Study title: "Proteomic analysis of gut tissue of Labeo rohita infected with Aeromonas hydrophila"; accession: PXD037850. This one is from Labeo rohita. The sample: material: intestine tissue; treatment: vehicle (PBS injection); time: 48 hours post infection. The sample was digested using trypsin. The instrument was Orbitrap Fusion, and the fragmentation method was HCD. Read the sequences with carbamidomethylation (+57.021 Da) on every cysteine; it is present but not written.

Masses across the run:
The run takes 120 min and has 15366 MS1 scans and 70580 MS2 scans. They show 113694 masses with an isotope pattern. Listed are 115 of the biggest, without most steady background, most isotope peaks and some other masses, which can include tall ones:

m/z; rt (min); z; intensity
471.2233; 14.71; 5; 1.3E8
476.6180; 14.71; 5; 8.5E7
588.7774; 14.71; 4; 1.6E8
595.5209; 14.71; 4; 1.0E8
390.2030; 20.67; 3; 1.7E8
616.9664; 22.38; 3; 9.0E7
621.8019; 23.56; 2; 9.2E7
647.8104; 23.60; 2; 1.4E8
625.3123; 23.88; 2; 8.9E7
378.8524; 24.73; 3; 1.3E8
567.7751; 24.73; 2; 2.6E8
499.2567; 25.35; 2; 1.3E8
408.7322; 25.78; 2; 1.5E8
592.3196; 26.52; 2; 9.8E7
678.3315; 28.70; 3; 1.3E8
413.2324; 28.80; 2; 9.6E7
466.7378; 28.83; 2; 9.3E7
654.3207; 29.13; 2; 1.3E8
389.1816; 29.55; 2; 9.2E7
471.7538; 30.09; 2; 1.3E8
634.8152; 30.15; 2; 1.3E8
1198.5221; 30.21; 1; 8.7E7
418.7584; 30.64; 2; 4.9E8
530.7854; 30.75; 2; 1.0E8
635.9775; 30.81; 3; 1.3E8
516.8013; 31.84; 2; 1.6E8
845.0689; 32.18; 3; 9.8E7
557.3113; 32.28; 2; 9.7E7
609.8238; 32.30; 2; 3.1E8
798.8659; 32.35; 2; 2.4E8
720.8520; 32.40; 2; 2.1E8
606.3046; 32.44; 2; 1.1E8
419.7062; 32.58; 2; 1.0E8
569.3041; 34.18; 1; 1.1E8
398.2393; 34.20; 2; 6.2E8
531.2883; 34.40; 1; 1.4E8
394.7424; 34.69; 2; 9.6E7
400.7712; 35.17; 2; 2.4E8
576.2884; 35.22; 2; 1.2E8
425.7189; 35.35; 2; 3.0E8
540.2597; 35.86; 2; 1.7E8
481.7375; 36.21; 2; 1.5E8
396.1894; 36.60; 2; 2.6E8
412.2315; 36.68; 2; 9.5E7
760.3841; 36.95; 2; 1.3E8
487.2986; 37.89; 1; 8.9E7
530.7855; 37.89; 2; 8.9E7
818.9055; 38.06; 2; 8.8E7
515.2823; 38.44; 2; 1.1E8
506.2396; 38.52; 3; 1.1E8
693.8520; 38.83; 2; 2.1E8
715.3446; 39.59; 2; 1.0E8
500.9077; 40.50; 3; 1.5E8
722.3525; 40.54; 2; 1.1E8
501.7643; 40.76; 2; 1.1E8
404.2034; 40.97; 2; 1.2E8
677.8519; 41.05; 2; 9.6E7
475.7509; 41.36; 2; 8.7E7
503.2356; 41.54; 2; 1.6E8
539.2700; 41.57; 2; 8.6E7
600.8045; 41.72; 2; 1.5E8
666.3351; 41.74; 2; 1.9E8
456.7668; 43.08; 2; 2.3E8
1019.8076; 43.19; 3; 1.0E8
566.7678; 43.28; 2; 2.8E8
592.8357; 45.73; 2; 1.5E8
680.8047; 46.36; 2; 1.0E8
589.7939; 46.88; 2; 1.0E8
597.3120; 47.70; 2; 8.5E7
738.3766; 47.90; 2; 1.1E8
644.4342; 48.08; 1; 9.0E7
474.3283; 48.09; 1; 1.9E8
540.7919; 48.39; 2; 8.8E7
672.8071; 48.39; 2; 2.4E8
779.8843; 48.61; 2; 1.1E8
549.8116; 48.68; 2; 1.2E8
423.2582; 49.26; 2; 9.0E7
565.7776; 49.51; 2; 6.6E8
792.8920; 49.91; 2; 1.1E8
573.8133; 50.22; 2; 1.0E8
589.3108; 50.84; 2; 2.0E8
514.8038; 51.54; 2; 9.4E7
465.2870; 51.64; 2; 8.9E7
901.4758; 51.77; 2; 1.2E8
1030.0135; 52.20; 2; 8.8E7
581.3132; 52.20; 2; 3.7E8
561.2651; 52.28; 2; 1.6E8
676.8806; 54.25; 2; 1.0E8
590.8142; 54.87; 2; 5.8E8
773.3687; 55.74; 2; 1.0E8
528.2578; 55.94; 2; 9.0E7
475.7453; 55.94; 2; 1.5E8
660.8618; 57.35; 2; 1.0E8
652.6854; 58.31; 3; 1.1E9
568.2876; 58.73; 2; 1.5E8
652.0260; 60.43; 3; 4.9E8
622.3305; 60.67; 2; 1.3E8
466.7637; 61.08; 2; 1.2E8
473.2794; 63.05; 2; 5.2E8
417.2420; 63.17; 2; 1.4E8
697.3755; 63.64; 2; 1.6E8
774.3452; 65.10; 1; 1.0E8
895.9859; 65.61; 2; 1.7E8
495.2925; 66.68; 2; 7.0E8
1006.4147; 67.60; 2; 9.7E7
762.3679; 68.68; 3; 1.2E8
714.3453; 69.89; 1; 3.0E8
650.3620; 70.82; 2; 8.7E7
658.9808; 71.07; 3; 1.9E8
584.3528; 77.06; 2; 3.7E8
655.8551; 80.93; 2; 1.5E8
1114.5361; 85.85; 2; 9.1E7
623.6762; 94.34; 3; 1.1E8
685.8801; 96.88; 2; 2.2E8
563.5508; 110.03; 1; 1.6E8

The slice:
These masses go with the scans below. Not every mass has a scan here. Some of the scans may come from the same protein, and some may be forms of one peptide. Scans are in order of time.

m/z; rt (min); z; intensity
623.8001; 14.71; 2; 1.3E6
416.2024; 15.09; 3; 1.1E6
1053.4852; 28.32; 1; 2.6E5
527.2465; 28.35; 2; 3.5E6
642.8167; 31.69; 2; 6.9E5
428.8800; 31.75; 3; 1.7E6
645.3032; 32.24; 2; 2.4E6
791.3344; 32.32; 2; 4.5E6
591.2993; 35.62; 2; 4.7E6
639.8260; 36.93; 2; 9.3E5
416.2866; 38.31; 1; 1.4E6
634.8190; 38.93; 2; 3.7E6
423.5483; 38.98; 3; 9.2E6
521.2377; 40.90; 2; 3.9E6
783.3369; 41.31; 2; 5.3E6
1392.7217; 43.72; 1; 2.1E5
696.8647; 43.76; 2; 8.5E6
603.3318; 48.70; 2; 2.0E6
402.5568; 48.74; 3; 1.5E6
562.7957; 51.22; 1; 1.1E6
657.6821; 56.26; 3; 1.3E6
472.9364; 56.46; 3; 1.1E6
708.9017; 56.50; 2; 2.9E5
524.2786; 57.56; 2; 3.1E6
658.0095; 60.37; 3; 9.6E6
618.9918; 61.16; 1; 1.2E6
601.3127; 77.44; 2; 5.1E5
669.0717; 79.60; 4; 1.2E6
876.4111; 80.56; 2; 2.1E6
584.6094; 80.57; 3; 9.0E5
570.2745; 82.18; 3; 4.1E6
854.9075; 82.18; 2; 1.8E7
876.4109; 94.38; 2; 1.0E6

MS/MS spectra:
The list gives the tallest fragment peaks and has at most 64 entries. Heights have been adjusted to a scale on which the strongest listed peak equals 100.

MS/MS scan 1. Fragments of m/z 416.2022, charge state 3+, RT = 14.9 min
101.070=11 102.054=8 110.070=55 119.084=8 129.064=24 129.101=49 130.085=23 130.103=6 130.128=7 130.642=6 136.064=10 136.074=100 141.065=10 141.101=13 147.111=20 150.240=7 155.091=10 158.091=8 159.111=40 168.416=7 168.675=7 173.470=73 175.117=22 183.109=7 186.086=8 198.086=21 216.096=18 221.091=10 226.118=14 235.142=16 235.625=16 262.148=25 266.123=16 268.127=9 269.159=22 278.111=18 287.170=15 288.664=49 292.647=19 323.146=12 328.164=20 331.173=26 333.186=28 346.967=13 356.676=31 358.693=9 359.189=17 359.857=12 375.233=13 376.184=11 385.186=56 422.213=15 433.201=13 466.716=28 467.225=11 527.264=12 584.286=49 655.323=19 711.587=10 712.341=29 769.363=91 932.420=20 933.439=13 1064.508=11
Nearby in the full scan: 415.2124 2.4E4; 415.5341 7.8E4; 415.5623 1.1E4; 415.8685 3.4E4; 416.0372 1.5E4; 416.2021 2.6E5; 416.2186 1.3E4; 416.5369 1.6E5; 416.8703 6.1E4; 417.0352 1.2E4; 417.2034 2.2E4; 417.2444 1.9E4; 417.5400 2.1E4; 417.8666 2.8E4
Candidate peptides: {"AGSVYGGAGGHGTR": "near certain"}
Fragment assignments: 136.074 immonium Y; 769.363 y9; 385.186 y9^2; 110.070 immonium H; 584.286 y6; 356.676 y8^2; 712.341 y8; 466.716 y10^2; 333.186 y3; 129.064 b2; 175.117 y1; 198.086 b3-18; 932.420 y10; 328.164 y7^2; 655.323 y7; 292.647 y6^2; 216.096 b3; 278.111 internal-YGG; 235.625 y4^2; 323.146 internal-AGGH; 527.264 y5; 101.070 a2; 376.184 y9-18^2; 221.091 internal-YG; 186.086 internal-GGA; 158.091 y1-17

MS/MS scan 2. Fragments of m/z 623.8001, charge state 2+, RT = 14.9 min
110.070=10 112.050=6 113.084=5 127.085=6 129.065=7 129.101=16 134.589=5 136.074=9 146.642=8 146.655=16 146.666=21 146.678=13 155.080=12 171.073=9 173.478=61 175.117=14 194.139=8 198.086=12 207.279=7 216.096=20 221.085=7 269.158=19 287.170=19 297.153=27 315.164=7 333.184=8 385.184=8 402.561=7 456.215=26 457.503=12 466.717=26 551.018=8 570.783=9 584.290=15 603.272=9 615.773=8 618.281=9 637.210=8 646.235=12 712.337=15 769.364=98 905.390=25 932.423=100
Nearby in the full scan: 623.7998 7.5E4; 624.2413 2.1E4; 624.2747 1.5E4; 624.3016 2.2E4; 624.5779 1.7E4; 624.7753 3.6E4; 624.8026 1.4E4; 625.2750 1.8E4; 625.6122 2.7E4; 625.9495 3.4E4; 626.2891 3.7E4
The same neutral mass as scan 1, in a different charge state and at about the same time. Recurring here: that scan's y1, y3, y6, y8, y9, y9^2, y10 and y10^2.
Candidate peptides: {"AGSVYGGAGGHGTR": "near certain"}
Fragment assignments: 932.423 y10; 769.364 y9; 297.153 b4-18; 466.717 y10^2; 216.096 b3; 287.170 a4; 712.337 y8; 584.290 y6; 175.117 y1; 198.086 b3-18; 110.070 immonium H; 136.074 immonium Y; 385.184 y9^2; 333.184 y3; 129.065 b2; 315.164 b4

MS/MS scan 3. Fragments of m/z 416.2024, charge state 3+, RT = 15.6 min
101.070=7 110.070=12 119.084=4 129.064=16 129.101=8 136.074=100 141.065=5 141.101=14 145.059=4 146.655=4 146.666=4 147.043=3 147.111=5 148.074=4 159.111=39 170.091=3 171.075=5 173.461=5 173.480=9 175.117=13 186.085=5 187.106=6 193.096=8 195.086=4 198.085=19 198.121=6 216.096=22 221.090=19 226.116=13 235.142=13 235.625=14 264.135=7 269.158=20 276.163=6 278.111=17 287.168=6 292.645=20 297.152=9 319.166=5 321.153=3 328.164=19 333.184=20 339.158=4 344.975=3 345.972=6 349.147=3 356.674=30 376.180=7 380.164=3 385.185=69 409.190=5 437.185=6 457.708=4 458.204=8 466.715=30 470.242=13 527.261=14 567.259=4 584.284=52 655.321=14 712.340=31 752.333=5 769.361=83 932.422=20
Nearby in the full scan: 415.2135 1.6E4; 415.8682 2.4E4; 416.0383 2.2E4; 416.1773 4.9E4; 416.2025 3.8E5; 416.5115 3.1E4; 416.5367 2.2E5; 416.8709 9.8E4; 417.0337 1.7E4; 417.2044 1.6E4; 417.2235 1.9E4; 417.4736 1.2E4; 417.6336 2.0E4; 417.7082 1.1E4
The same neutral mass as scan 2, at another charge. Shared peaks include scan 2's y1, y3, y6, y8, y9, y9^2, y10 and y10^2.
Candidate peptides: {"AGSVYGGAGGHGTR": "near certain"}
Fragment assignments: 136.074 immonium Y; 769.361 y9; 385.185 y9^2; 584.284 y6; 159.111 internal-SV-28; 712.340 y8; 466.715 y10^2; 356.674 y8^2; 216.096 b3; 292.645 y6^2; 333.184 y3; 932.422 y10; 221.090 internal-YG; 328.164 y7^2; 198.085 b3-18; 278.111 internal-YGG; 129.064 b2; 527.261 y5; 235.625 y4^2; 655.321 y7; 470.242 y4; 175.117 y1; 110.070 immonium H; 297.152 b4-18; 193.096 internal-YG-28; 458.204 y10-17^2; 264.135 y5^2; 101.070 a2; 376.180 y9-18^2; 187.106 internal-SV; 276.163 y2; 752.333 y9-17; 186.085 internal-GGA; 145.059 internal-GS; 457.708 b11^2; 567.259 y6-17; 195.086 internal-GH; 349.147 internal-YGGA

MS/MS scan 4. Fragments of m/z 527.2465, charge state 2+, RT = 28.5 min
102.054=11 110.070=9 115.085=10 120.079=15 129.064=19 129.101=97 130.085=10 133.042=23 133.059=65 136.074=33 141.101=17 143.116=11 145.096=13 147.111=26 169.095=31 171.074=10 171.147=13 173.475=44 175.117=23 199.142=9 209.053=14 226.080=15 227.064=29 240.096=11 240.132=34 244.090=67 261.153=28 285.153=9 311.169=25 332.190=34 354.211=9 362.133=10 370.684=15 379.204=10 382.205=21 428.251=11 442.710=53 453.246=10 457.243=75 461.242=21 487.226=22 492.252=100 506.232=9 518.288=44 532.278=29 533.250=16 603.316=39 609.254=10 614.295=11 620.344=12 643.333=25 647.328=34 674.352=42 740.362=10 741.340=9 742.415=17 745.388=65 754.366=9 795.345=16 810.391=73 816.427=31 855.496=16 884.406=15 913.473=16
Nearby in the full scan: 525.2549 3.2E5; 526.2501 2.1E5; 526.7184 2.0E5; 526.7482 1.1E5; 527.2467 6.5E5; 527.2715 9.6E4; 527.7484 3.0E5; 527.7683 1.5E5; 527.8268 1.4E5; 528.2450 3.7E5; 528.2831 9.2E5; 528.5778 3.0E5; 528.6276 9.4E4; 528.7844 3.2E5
Candidate peptides: {"DQYESVANK": "near certain"}
Fragment assignments: 129.101 y1-18; 810.391 y7; 244.090 b2; 518.288 y5; 647.328 y6; 332.190 y3; 136.074 immonium Y; 227.064 b2-17; 261.153 y2; 147.111 y1; 226.080 b2-18; 102.054 immonium E; 130.085 y1-17; 285.153 internal-VAN

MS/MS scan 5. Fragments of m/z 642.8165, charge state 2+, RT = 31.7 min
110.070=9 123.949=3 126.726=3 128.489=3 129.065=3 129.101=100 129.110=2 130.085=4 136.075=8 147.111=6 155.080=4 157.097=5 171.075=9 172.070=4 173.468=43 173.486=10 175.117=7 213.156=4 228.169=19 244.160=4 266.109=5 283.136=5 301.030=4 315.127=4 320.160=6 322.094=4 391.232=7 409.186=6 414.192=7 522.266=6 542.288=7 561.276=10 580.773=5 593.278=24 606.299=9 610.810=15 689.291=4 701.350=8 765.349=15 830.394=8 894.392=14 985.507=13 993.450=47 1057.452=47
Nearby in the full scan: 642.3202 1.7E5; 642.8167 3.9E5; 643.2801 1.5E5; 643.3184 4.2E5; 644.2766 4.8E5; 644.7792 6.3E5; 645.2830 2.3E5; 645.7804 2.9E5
Candidate peptides: {"VKYENELSM(+15.99)R": "near certain"}
Fragment assignments: 993.450 y8-64; 1057.452 y8; 593.278 y9^2; 228.169 b2; 610.810 parent-64^2; 765.349 y6; 894.392 y7; 561.276 y9-64^2; 830.394 y7-64; 136.075 immonium Y; 701.350 y6-64; 175.117 y1; 391.232 b3; 409.186 y3; 522.266 y4

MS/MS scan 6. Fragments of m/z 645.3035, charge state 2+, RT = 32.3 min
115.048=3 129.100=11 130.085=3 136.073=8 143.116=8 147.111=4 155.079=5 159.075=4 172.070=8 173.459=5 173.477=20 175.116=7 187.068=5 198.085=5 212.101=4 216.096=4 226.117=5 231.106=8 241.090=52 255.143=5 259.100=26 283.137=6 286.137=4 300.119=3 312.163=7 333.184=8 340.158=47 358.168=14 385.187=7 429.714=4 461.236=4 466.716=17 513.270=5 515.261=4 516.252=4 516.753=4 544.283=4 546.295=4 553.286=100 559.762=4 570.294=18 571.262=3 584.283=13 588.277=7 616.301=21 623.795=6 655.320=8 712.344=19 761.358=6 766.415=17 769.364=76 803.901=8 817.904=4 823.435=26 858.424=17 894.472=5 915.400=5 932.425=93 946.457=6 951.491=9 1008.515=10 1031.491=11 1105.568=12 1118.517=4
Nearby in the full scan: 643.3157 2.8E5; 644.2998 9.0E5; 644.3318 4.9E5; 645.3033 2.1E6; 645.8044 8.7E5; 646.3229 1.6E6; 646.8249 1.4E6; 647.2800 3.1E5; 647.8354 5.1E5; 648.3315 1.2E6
Compared with scan 2, this peptide measures about 43.01 Da heavier. Recurring here: scan 2's y1, y3, y6, y8, y9, y9^2, y10 and y10^2. Moved by the same mass: that scan's b2 to 172.070, b3 to 259.100, b4 to 358.168.
Candidate peptides: {"(+43.01)-AGSVYGGAGGHGTR": "very likely"}
Fragment assignments: 932.425 y10; 769.364 y9; 241.090 b3-18; 340.158 b4-18; 259.100 b3; 712.344 y8; 466.716 y10^2; 358.168 b4; 584.283 y6; 1031.491 y11; 136.073 immonium Y; 231.106 a3; 172.070 b2; 655.320 y7; 333.184 y3; 175.116 y1; 588.277 y13^2; 385.187 y9^2; 915.400 y10-17; 159.075 internal-GT; 516.753 y11^2 13C; 1118.517 y12; 516.252 y11^2; 559.762 y12^2; 115.048 b1

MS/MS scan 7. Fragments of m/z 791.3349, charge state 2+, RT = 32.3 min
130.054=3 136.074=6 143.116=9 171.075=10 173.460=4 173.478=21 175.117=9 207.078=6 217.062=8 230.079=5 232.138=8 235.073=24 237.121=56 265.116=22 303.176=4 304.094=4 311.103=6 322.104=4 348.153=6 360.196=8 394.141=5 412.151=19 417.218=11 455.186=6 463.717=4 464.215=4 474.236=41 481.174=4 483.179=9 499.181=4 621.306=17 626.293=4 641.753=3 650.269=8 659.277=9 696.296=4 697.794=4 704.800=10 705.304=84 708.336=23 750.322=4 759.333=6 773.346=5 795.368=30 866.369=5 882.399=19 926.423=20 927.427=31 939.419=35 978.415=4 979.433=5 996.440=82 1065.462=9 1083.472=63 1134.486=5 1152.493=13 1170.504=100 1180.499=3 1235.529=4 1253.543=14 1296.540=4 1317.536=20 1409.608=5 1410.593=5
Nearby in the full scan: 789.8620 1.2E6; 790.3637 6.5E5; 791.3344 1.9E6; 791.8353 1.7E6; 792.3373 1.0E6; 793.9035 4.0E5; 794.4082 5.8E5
Candidate peptides: {"TYM(+15.99)SSGGSSSFGGGAGR": "near certain"}
Fragment assignments: 1170.504 y14; 996.440 y12; 1083.472 y13; 237.121 a2; 474.236 y6; 939.419 y11; 795.368 y9; 235.073 internal-M(+15.99)S; 708.336 y8; 265.116 b2; 1317.536 y15; 412.151 b3; 882.399 y10; 621.306 y7; 1253.543 y15-64; 1152.493 y14-18; 417.218 y5; 659.277 y15^2; 175.117 y1; 1065.462 y13-18; 232.138 y2; 360.196 y4; 217.062 internal-M(+15.99)S-18; 650.269 y15-18^2; 348.153 b3-64; 207.078 internal-M(+15.99)S-28; 311.103 internal-YM(+15.99); 136.074 immonium Y; 759.333 parent-64^2; 394.141 b3-18; 481.174 b4-18; 303.176 y3; 304.094 internal-M(+15.99)SS-18; 322.104 internal-M(+15.99)SS; 499.181 b4

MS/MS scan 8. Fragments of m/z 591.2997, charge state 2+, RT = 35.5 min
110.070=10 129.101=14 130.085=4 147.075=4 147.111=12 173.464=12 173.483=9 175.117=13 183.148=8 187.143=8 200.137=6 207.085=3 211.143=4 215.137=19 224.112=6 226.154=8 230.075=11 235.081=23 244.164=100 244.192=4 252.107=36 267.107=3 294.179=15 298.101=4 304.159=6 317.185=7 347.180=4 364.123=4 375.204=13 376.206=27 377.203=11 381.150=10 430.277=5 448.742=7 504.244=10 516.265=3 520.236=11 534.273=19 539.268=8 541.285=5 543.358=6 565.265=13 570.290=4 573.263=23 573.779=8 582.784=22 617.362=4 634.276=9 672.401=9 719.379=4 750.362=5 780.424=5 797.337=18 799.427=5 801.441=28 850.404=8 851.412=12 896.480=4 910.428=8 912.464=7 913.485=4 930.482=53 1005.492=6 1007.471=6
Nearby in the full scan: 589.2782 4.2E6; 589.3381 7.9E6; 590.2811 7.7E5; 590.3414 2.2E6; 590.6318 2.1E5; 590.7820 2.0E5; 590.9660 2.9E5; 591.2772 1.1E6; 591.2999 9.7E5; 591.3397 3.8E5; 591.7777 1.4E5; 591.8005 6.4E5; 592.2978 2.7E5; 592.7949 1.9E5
Candidate peptides: {"NHEEELLAAR": "near certain"}
Fragment assignments: 930.482 y8; 252.107 b2; 801.441 y7; 235.081 b2-17; 582.784 parent-17^2; 534.273 y9^2; 175.117 y1; 504.244 b9^2; 381.150 b3; 110.070 immonium H; 672.401 y6; 912.464 y8-18; 1007.471 b9; 543.358 y5; 224.112 a2; 430.277 y4; 364.123 b3-17

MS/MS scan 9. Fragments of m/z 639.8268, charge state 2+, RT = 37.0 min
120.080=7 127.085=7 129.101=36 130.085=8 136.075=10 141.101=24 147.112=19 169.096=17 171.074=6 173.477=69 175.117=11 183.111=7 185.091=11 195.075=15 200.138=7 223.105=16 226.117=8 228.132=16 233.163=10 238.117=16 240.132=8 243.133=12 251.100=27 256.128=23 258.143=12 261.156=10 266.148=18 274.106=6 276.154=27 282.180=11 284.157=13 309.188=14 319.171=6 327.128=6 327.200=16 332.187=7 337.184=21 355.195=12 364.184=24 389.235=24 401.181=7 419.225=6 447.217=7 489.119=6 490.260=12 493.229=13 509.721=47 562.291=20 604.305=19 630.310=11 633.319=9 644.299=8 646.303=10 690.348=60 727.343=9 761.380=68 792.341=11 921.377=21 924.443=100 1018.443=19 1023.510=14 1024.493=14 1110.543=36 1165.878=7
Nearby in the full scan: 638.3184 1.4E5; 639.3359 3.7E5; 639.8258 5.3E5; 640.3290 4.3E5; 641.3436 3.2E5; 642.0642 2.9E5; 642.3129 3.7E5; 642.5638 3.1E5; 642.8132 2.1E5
Candidate peptides: {"APSVYAGAGGSSVR": "near certain"}
Fragment assignments: 924.443 y10; 761.380 y9; 690.348 y8; 1110.543 y12; 141.101 a2; 256.128 b3; 337.184 b4-18; 562.291 y6; 604.305 y13^2; 266.148 internal-PSV-18; 169.096 b2; 327.200 a4; 238.117 b3-18; 228.132 a3; 1023.510 y11; 284.157 internal-PSV; 355.195 b4; 175.117 y1; 185.091 internal-PS; 136.075 immonium Y; 633.319 y7; 447.217 internal-PSVY

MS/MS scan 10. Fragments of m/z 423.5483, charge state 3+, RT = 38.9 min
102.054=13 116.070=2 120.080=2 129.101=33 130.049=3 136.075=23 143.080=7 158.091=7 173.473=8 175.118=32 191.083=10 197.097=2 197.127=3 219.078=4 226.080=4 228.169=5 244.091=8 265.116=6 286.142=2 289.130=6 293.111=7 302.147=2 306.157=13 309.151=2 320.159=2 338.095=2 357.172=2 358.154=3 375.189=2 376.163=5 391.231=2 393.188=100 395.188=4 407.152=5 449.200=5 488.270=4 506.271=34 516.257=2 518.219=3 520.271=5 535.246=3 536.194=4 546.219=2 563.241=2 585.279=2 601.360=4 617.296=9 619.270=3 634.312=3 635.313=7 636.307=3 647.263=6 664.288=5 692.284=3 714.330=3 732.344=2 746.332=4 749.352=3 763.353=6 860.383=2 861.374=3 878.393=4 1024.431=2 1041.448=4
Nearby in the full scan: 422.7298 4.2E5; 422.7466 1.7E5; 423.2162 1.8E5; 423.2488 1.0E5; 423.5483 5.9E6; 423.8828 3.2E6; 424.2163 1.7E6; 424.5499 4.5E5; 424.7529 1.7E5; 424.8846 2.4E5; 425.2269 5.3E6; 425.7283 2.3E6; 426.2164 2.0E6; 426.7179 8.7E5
Relative to scan 5, this peptide measures about 16.00 Da lighter. Shared peaks include that scan's b2, b3 and y1. Shifted by that mass: scan 5's y3 to 393.188, y4 to 506.271, y6 to 749.352, y7 to 878.393, y8 to 1041.448.
Candidate peptides: {"VKYENELSMR": "near certain"}
Fragment assignments: 393.188 y3; 506.271 y4; 175.118 y1; 136.075 immonium Y; 102.054 immonium E; 306.157 y2; 191.083 internal-SM-28; 244.091 internal-EN; 158.091 y1-17; 635.313 y5; 293.111 internal-YE; 763.353 b6; 265.116 internal-YE-28; 289.130 y2-17; 376.163 y3-17; 228.169 b2; 520.271 b4; 407.152 internal-YEN; 878.393 y7; 219.078 internal-SM; 1041.448 y8; 226.080 internal-EN-18; 536.194 internal-YENE; 746.332 b6-17; 634.312 b5; 535.246 internal-KYEN; 749.352 y6; 861.374 y7-17; 391.231 b3; 860.383 y7-18; 585.279 y9^2; 197.097 y3^2; 357.172 internal-NEL; 1024.431 y8-17

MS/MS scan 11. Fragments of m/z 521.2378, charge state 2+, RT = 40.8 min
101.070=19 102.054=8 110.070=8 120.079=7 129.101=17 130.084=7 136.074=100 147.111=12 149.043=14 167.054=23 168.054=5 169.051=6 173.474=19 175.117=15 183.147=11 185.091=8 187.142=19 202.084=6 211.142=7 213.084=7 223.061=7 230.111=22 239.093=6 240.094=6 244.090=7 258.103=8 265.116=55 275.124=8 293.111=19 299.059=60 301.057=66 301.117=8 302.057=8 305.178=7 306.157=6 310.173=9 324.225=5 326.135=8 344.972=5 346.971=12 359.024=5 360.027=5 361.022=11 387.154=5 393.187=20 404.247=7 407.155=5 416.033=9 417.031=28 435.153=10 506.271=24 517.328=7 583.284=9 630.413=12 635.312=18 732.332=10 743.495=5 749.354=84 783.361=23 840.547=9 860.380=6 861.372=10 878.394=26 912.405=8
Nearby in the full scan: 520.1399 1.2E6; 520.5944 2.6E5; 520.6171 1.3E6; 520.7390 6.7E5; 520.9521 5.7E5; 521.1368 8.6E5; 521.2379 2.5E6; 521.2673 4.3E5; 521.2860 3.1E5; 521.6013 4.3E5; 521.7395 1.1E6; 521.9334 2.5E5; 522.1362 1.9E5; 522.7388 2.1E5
Relative to scan 10, the neutral mass is about 227.16 Da lighter. The peaks in common include scan 10's y1, y2, y3, y4, y5, y6 and y7. Shifted by that mass: scan 10's b4 to 293.111 (b2 here), b5 to 407.155 (b3 here).
Candidate peptides: {"YENELSMR": "near certain"}
Fragment assignments: 136.074 immonium Y; 749.354 y6; 265.116 a2; 878.394 y7; 506.271 y4; 393.187 y3; 293.111 b2; 635.312 y5; 175.117 y1; 732.332 y6-17; 861.372 y7-17; 102.054 immonium E; 860.380 y7-18; 306.157 y2; 407.155 b3

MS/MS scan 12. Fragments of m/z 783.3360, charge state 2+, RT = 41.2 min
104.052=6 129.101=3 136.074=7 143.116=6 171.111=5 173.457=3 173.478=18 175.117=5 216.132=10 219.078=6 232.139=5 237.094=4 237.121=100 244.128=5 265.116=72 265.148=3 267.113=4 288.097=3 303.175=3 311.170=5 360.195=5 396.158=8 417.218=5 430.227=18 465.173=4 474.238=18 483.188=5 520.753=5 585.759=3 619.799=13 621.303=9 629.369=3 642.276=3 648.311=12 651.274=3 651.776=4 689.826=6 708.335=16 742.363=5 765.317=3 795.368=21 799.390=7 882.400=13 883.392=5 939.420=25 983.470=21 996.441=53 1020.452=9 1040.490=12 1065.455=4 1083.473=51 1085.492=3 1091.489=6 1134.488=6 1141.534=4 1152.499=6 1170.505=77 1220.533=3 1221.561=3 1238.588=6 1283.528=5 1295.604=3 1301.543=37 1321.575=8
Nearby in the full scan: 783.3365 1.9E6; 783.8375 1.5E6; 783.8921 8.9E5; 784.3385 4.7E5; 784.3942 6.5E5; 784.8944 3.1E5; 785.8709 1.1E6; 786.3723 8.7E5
Relative to scan 7, the neutral mass is about 16.00 Da lighter. Recurring here: scan 7's y7, y8, y9, y10, y11, y12, y13 and y14. Shifted by that mass, divided by the ion's charge: scan 7's b3 to 396.158, b4 to 483.188, y15 to 1301.543, y15^2 to 651.274.
Candidate peptides: {"TYMSSGGSSSFGGGAGR": "near certain"}
Fragment assignments: 237.121 a2; 1170.505 y14; 265.116 b2; 996.441 y12; 1083.473 y13; 1301.543 y15; 939.420 y11; 795.368 y9; 474.238 y6; 708.335 y8; 882.400 y10; 621.303 y7; 396.158 b3; 136.074 immonium Y; 219.078 internal-MS; 104.052 immonium M; 1152.499 y14-18; 417.218 y5; 175.117 y1; 483.188 b4; 232.139 y2; 360.195 y4; 1283.528 y15-18; 1065.455 y13-18; 651.776 y15^2 13C; 465.173 b4-18; 585.759 y14^2; 651.274 y15^2; 642.276 y15-18^2; 303.175 y3
Apparently also in the isolation window: GLTGPTGPSGPSGAPGEK [z=2] - 171.111 b2; 430.227 y4; 742.363 y8; 799.390 y9; 983.470 y11; 1040.490 y12; 1141.534 y13; 1238.588 y14; 1295.604 y15

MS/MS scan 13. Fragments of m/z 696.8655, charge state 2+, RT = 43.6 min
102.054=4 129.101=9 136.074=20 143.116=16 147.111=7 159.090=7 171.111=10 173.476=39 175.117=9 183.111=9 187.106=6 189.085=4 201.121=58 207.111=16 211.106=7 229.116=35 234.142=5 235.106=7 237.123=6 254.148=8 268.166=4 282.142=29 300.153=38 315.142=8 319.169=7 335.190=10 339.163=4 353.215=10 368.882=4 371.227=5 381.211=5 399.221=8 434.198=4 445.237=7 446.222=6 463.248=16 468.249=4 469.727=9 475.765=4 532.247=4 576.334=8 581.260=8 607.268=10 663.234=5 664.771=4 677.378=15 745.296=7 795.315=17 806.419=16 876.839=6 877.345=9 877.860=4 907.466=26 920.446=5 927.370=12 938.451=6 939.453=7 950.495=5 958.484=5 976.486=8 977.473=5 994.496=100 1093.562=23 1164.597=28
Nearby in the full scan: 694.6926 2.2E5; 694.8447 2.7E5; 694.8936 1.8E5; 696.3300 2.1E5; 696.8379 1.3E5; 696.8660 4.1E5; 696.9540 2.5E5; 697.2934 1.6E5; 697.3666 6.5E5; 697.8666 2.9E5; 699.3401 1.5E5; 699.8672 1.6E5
Candidate peptides: {"EVAVSTETLQTSK": "near certain"}
Fragment assignments: 994.496 y9; 201.121 a2; 300.153 b3; 229.116 b2; 282.142 b3-18; 1164.597 y11; 907.466 y8; 1093.562 y10; 806.419 y7; 463.248 y4; 143.116 internal-VA-28; 677.378 y6; 335.190 y3; 171.111 internal-VA; 129.101 y1-18; 976.486 y9-18; 399.221 b4; 576.334 y5; 445.237 y4-18; 211.106 b2-18; 147.111 y1; 446.222 y4-17; 187.106 internal-VS; 234.142 y2; 977.473 y9-17; 381.211 b4-18; 371.227 a4; 102.054 a1; 189.085 internal-ST

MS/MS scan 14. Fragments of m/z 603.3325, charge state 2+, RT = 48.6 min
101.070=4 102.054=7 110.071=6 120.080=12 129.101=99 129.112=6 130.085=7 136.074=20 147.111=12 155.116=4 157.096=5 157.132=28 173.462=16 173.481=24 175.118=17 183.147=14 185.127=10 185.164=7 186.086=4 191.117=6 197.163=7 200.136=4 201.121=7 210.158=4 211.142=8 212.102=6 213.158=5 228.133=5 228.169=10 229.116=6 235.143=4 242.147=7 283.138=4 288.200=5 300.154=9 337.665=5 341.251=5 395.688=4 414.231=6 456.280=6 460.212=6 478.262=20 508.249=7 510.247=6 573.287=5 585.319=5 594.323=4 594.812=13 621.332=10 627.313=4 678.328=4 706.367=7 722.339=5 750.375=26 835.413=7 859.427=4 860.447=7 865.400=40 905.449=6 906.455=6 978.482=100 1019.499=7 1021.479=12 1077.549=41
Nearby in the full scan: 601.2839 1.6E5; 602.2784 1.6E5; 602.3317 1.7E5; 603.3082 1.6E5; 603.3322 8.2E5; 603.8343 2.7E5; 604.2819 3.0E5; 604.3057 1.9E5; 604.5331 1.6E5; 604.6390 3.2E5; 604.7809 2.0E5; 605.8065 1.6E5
Candidate peptides: {"KVLDELTMTR": "near certain"}
Fragment assignments: 978.482 y8; 1077.549 y9; 865.400 y7; 750.375 y6; 175.118 y1; 594.812 parent-17^2; 621.332 y5; 228.169 b2; 211.142 b2-17; 102.054 immonium E; 508.249 y4; 456.280 b4; 129.112 immonium R; 585.319 b5; 341.251 b3; 210.158 b2-18; 594.323 parent-18^2

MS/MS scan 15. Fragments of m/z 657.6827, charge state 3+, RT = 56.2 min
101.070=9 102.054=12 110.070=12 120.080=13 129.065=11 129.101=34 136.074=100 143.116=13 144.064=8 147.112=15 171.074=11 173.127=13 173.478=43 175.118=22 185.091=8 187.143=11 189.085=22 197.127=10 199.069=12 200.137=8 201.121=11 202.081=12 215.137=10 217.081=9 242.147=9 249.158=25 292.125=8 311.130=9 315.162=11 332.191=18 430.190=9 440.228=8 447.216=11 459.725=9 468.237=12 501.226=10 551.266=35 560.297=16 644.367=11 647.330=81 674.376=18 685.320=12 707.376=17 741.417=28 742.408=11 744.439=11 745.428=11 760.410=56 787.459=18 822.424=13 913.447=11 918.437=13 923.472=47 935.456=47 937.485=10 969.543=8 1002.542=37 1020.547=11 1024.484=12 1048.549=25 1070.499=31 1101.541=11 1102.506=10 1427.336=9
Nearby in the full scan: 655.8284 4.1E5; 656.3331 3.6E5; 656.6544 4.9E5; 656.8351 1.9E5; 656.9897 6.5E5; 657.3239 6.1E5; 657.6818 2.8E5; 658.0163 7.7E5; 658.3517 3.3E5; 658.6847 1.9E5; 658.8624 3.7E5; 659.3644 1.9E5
Candidate peptides: {"IQHATGVNGGIYLSIDNAK": "near certain"}
Fragment assignments: 136.074 immonium Y; 647.330 y6; 760.410 y7; 935.456 b10; 923.472 y8; 129.101 y1-18; 1048.549 b11; 332.191 y3; 707.376 b7; 560.297 y5; 147.112 y1; 918.437 b10-17; 110.070 immonium H; 468.237 b10^2; 201.121 y2-17; 447.216 y4; 1020.547 a11; 315.162 y3-17; 742.408 y7-18; 242.147 b2; 430.190 y4-17; 101.070 immonium Q; 459.725 b10-17^2; 200.137 y2-18

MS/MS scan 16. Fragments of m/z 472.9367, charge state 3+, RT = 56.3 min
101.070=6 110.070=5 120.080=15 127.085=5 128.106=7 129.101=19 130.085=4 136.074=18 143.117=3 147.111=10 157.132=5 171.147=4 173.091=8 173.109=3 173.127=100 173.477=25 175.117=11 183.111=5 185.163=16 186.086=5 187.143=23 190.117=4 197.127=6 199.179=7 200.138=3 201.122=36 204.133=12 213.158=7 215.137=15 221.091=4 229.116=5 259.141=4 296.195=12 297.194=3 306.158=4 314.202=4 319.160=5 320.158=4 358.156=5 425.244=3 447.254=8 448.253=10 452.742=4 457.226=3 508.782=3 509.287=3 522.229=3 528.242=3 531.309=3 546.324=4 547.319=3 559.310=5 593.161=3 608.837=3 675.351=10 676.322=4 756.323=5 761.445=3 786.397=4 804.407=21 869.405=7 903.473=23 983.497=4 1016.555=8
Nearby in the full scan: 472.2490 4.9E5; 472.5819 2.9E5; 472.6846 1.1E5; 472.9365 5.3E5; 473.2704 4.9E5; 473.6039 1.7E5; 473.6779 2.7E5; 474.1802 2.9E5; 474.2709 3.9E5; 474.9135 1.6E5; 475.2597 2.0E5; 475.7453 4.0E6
Candidate peptides: {"TVVTIVEEVKDGK": "near certain"}
Fragment assignments: 173.127 a2; 201.122 b2; 187.143 internal-TI-28; 903.473 y8; 804.407 y7; 129.101 y1-18; 185.163 internal-IV-28; 215.137 internal-TI; 204.133 y2; 147.111 y1; 447.254 y4; 1016.555 y9; 213.158 internal-IV; 197.127 internal-TI-18; 559.310 y10^2; 358.156 internal-VEE; 183.111 b2-18; 319.160 y3; 229.116 internal-VE; 786.397 y7-18; 130.085 y1-17; 546.324 y5; 509.287 y9^2 13C; 608.837 y11^2; 508.782 y9^2; 457.226 internal-VEEV

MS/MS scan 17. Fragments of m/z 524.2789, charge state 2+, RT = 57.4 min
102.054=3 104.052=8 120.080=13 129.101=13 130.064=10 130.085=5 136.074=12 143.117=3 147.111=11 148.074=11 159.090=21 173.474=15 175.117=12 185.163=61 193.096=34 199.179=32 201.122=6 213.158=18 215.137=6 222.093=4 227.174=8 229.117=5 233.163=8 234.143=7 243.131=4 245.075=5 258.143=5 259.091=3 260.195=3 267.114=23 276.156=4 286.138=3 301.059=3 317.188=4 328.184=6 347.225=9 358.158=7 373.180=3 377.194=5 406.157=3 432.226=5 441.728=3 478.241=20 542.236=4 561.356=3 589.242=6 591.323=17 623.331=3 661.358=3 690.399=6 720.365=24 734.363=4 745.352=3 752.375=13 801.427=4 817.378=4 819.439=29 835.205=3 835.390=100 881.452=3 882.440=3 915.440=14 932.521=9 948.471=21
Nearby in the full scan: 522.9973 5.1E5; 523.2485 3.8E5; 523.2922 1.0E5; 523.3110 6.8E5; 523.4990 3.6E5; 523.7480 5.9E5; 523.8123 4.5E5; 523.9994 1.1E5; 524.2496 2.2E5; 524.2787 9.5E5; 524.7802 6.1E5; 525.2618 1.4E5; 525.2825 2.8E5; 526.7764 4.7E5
Candidate peptides: {"VLDELTMAR": "near certain"}
Fragment assignments: 835.390 y7; 185.163 a2; 720.365 y6; 948.471 y8; 478.241 y4; 213.158 b2; 591.323 y5; 175.117 y1; 104.052 immonium M; 358.158 internal-LDE; 201.122 internal-LD-28; 328.184 b3; 215.137 internal-LT; 245.075 internal-DE; 229.117 internal-LD; 377.194 y3; 817.378 y7-18; 243.131 internal-EL; 102.054 immonium E

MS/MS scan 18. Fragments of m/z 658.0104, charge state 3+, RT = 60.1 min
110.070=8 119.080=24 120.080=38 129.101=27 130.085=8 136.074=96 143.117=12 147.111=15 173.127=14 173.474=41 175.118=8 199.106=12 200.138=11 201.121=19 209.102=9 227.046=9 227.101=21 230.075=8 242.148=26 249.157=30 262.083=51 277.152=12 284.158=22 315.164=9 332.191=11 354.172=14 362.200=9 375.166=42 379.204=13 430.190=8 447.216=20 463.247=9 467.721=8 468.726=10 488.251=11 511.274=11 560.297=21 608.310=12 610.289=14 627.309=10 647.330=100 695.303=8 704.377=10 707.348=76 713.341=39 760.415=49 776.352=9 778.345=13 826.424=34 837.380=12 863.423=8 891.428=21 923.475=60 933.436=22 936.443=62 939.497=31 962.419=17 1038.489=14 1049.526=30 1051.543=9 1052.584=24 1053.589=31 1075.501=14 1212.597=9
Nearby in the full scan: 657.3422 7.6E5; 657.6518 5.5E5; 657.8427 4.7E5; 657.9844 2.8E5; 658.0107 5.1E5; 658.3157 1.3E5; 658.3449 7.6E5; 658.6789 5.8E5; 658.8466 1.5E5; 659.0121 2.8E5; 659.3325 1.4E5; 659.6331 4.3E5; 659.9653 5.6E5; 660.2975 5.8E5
Relative to scan 15, this peptide measures about 0.98 Da heavier. Shared peaks include that scan's b2, y1, y3, y4, y5, y6, y7 and y8. Shifted by that mass, divided by the ion's charge: that scan's b10 to 936.443, b10^2 to 468.726, b11 to 1049.526.
Candidate peptides: {"IQHATGVN(+0.98)GGIYLSIDNAK": "very likely"}
Fragment assignments: 647.330 y6; 136.074 immonium Y; 936.443 b10; 923.475 y8; 760.415 y7; 1049.526 b11; 249.157 internal-IY-28; 129.101 y1-18; 242.148 b2; 560.297 y5; 447.216 y4; 201.121 y2-17; 147.111 y1; 379.204 b3; 277.152 internal-IY; 608.310 b6; 200.138 y2-18; 332.191 y3; 468.726 b10^2; 315.164 y3-17; 209.102 internal-HA; 1212.597 b12; 130.085 y1-17; 110.070 immonium H; 230.075 internal-DN; 430.190 y4-17

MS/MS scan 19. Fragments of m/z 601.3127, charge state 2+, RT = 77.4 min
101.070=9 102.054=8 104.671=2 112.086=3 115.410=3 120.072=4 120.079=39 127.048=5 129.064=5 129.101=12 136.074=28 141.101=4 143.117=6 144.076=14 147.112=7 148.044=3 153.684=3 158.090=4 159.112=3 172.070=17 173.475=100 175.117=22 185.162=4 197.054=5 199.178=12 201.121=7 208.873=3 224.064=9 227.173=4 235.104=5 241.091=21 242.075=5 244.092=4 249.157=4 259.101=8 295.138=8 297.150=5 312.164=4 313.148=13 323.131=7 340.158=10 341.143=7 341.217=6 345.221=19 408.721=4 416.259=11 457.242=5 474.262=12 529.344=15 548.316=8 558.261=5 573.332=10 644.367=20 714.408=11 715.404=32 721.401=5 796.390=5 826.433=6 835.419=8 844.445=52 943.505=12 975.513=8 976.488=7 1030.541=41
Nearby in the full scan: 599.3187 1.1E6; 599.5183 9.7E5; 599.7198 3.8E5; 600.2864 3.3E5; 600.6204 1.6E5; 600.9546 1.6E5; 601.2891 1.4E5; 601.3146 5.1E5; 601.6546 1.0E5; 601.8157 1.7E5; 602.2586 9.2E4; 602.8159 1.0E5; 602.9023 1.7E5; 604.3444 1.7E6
Candidate peptides: {"(+43.01)-QSVEADIAGLR": "very likely"}
Fragment assignments: 844.445 y8; 1030.541 y10; 715.404 y7; 175.117 y1; 241.091 b2-18; 644.367 y6; 345.221 y3; 172.070 b1; 529.344 y5; 144.076 a1; 943.505 y9; 416.259 y4; 340.158 b3-18; 101.070 immonium Q; 259.101 b2; 102.054 immonium E; 341.143 b3-17; 826.433 y8-18; 129.064 internal-AG; 242.075 b2-17; 158.090 y1-17; 112.086 immonium R-17

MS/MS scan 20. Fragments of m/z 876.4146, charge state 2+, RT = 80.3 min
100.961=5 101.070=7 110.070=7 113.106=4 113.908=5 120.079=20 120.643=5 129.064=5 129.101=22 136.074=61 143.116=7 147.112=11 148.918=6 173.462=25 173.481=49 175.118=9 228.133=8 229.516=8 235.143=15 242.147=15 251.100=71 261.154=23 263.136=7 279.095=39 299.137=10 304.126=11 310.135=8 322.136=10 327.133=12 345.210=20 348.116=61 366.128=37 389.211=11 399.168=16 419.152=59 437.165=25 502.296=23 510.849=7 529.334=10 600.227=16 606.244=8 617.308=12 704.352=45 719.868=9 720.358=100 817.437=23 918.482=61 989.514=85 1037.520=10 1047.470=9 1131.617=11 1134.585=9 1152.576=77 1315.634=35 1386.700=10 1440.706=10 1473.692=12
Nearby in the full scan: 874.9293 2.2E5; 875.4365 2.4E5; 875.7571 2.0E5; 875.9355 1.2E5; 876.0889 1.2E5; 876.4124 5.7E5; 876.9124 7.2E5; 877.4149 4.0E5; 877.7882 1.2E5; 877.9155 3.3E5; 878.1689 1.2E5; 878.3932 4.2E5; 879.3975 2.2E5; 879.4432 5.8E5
Candidate peptides: {"DYSAYYATISDLQNK": "near certain"}
Fragment assignments: 989.514 y9; 1152.576 y10; 251.100 a2; 348.116 b3-18; 136.074 immonium Y; 918.482 y8; 419.152 b4-18; 704.352 y6; 279.095 b2; 366.128 b3; 1315.634 y11; 437.165 b4; 817.437 y7; 502.296 y4; 261.154 y2; 129.101 y1-18; 600.227 b5; 242.147 internal-LQ; 1473.692 y13; 327.133 internal-YY; 389.211 y3; 147.112 y1; 304.126 internal-YSA-18; 299.137 internal-YY-28; 1386.700 y12; 322.136 internal-YSA; 1134.585 y10-18; 101.070 immonium Q

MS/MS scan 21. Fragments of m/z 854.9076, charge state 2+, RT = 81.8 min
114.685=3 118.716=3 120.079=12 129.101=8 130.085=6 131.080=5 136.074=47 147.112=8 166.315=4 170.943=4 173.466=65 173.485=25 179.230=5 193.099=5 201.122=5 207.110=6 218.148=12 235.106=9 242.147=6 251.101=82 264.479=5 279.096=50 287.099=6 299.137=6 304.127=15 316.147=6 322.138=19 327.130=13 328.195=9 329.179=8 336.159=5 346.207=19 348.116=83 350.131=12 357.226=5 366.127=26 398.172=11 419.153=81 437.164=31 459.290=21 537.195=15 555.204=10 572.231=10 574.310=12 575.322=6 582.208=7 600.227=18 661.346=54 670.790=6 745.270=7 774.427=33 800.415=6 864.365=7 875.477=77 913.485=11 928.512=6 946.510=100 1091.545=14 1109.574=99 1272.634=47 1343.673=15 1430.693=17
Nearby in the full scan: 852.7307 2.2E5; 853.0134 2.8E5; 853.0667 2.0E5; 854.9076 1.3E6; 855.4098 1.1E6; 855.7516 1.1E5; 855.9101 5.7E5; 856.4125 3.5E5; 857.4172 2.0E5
Candidate peptides: {"DYSAYYATISDLQAK": "near certain"}
Fragment assignments: 946.510 y9; 1109.574 y10; 348.116 b3-18; 251.101 a2; 419.153 b4-18; 875.477 y8; 661.346 y6; 279.096 b2; 136.074 immonium Y; 1272.634 y11; 774.427 y7; 437.164 b4; 366.127 b3; 459.290 y4; 322.138 internal-YSA; 346.207 y3; 600.227 b5; 1430.693 y13; 304.127 internal-YSA-18; 1343.673 y12; 327.130 internal-YY; 218.148 y2; 574.310 y5; 572.231 a5; 328.195 y3-18; 235.106 internal-AY; 329.179 y3-17; 147.112 y1; 129.101 y1-18; 745.270 b6-18; 207.110 internal-AY-28; 242.147 internal-LQ; 316.147 internal-ISD; 299.137 internal-YY-28; 130.085 y1-17; 201.122 y2-17

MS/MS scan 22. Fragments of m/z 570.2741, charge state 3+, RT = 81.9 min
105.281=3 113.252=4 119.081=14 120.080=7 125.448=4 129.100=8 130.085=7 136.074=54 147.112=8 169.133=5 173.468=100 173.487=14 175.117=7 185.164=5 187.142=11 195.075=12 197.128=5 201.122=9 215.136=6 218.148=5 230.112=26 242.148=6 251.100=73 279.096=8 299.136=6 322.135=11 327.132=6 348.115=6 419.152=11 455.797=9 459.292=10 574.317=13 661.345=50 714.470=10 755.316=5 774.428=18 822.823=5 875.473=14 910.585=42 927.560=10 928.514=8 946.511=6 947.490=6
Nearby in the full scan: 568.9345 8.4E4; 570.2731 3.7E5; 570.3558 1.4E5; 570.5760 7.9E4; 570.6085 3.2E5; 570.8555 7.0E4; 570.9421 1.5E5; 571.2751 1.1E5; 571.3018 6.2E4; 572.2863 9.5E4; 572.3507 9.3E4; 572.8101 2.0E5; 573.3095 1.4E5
Same neutral mass as scan 21, in a different charge state and at about the same time. Shared peaks include that scan's y1, y2, y4, y5, y6, y7, y8 and y9.
Candidate peptides: {"DYSAYYATISDLQAK": "near certain"}
Fragment assignments: 251.100 a2; 136.074 immonium Y; 661.345 y6; 774.428 y7; 875.473 y8; 574.317 y5; 419.152 b4-18; 322.135 internal-YSA; 187.142 internal-TI-28; 459.292 y4; 201.122 y2-17; 279.096 b2; 928.514 y9-18; 147.112 y1; 129.100 y1-18; 130.085 y1-17; 946.511 y9; 348.115 b3-18; 299.136 internal-YY-28; 215.136 internal-TI; 242.148 internal-LQ; 327.132 internal-YY; 218.148 y2; 197.128 internal-TI-18

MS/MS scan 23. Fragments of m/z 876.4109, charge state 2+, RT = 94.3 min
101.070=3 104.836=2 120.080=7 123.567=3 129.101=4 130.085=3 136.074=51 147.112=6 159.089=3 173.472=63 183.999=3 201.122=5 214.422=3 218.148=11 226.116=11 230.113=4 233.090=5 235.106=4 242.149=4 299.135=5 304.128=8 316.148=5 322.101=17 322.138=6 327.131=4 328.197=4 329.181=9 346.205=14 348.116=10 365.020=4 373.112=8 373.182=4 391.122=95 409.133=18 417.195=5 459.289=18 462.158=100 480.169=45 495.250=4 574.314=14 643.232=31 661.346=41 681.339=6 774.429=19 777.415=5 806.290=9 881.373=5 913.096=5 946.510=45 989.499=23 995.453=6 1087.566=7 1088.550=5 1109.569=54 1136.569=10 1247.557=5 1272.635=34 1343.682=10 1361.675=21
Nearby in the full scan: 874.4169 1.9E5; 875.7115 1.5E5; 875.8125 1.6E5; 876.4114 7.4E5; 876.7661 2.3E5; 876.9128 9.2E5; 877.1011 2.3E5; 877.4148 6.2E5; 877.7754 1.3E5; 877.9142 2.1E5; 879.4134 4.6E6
Against scan 21, this peptide measures about 43.01 Da heavier. The peaks in common include scan 21's y4, y5, y6, y7, y9, y10, y11 and y12. Shifted by that mass: scan 21's b2 to 322.101, b3 to 409.133, b4 to 480.169, b5 to 643.232.
Candidate peptides: {"(+43.01)-DYSAYYATISDLQAK": "very likely"}
Fragment assignments: 462.158 b4-18; 391.122 b3-18; 1109.569 y10; 136.074 immonium Y; 946.510 y9; 480.169 b4; 661.346 y6; 1272.635 y11; 643.232 b5; 774.429 y7; 409.133 b3; 459.289 y4; 322.101 b2; 574.314 y5; 346.205 y3; 218.148 y2; 1343.682 y12; 329.181 y3-17; 806.290 b6; 304.128 internal-YSA-18; 147.112 y1; 322.138 internal-YSA; 201.122 y2-17; 299.135 internal-YY-28; 316.148 internal-ISD; 417.195 internal-TISD; 235.106 internal-AY; 242.149 internal-LQ; 327.131 internal-YY; 328.197 y3-18; 129.101 y1-18; 130.085 y1-17; 101.070 immonium Q

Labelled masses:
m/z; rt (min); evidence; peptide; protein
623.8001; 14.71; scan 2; AGSVYGGAGGHGTR; Type I cytoskeletal 13-like protein (A0A498LA53)
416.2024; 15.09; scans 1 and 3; AGSVYGGAGGHGTR; Type I cytoskeletal 13-like protein (A0A498LA53)
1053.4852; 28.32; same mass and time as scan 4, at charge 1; DQYESVANK; a variant or close relative of Type I cytoskeletal 13-like protein (A0A498LA53)
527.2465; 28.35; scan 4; DQYESVANK; a variant or close relative of Type I cytoskeletal 13-like protein (A0A498LA53)
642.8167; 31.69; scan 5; VKYENELSM(+15.99)R; Type I cytoskeletal 13-like protein (A0A498LA53)
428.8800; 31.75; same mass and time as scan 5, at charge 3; VKYENELSM(+15.99)R; Type I cytoskeletal 13-like protein (A0A498LA53)
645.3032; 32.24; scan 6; (+43.01)-AGSVYGGAGGHGTR; Type I cytoskeletal 13-like protein (A0A498LA53)
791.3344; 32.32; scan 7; TYM(+15.99)SSGGSSSFGGGAGR; Type I cytoskeletal 13-like protein (A0A498LA53)
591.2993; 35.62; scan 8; NHEEELLAAR; a variant or close relative of Type I cytoskeletal 13-like protein (A0A498LA53)
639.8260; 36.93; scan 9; APSVYAGAGGSSVR; a variant or close relative of Type I cytoskeletal 13-like protein (A0A498LA53)
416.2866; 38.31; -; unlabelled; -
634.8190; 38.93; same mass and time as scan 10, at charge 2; VKYENELSMR; Type I cytoskeletal 13-like protein (A0A498LA53)
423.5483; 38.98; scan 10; VKYENELSMR; Type I cytoskeletal 13-like protein (A0A498LA53)
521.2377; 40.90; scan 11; YENELSMR; Type I cytoskeletal 13-like protein (A0A498LA53)
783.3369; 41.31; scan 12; TYMSSGGSSSFGGGAGR; Type I cytoskeletal 13-like protein (A0A498LA53)
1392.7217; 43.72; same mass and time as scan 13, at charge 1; EVAVSTETLQTSK; a variant or close relative of Type I cytoskeletal 13-like protein (A0A498LA53)
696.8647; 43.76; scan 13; EVAVSTETLQTSK; a variant or close relative of Type I cytoskeletal 13-like protein (A0A498LA53)
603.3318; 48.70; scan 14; KVLDELTMTR; Type I cytoskeletal 13-like protein (A0A498LA53)
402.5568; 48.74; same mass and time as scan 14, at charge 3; KVLDELTMTR; Type I cytoskeletal 13-like protein (A0A498LA53)
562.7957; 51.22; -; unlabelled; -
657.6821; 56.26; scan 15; IQHATGVNGGIYLSIDNAK; Type I cytoskeletal 13-like protein (A0A498LA53)
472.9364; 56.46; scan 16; TVVTIVEEVKDGK; a variant or close relative of Type I cytoskeletal 13-like protein (A0A498LA53)
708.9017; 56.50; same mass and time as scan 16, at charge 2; TVVTIVEEVKDGK; a variant or close relative of Type I cytoskeletal 13-like protein (A0A498LA53)
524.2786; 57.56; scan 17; VLDELTMAR; a variant or close relative of Type I cytoskeletal 13-like protein (A0A498LA53)
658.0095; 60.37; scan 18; IQHATGVN(+0.98)GGIYLSIDNAK; Type I cytoskeletal 13-like protein (A0A498LA53)
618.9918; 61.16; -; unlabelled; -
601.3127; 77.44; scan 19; (+43.01)-QSVEADIAGLR; Type I cytoskeletal 13-like protein (A0A498LA53)
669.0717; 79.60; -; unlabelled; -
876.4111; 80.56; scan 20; DYSAYYATISDLQNK; a variant or close relative of Type I cytoskeletal 13-like protein (A0A498LA53)
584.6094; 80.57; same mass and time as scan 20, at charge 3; DYSAYYATISDLQNK; a variant or close relative of Type I cytoskeletal 13-like protein (A0A498LA53)
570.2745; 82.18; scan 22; DYSAYYATISDLQAK; Type I cytoskeletal 13-like protein (A0A498LA53)
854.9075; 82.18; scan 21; DYSAYYATISDLQAK; Type I cytoskeletal 13-like protein (A0A498LA53)
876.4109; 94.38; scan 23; (+43.01)-DYSAYYATISDLQAK; Type I cytoskeletal 13-like protein (A0A498LA53)

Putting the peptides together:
- Scans 1, 2, 3, 4, 5, 6, 7, 8, 9, 10, 11, 12, 13, 14, 15, 16, 17, 18, 19, 20, 21, 22 and 23: 15 peptides of Type I cytoskeletal 13-like protein (ROHU_035635, A0A498LA53) or of its close relatives.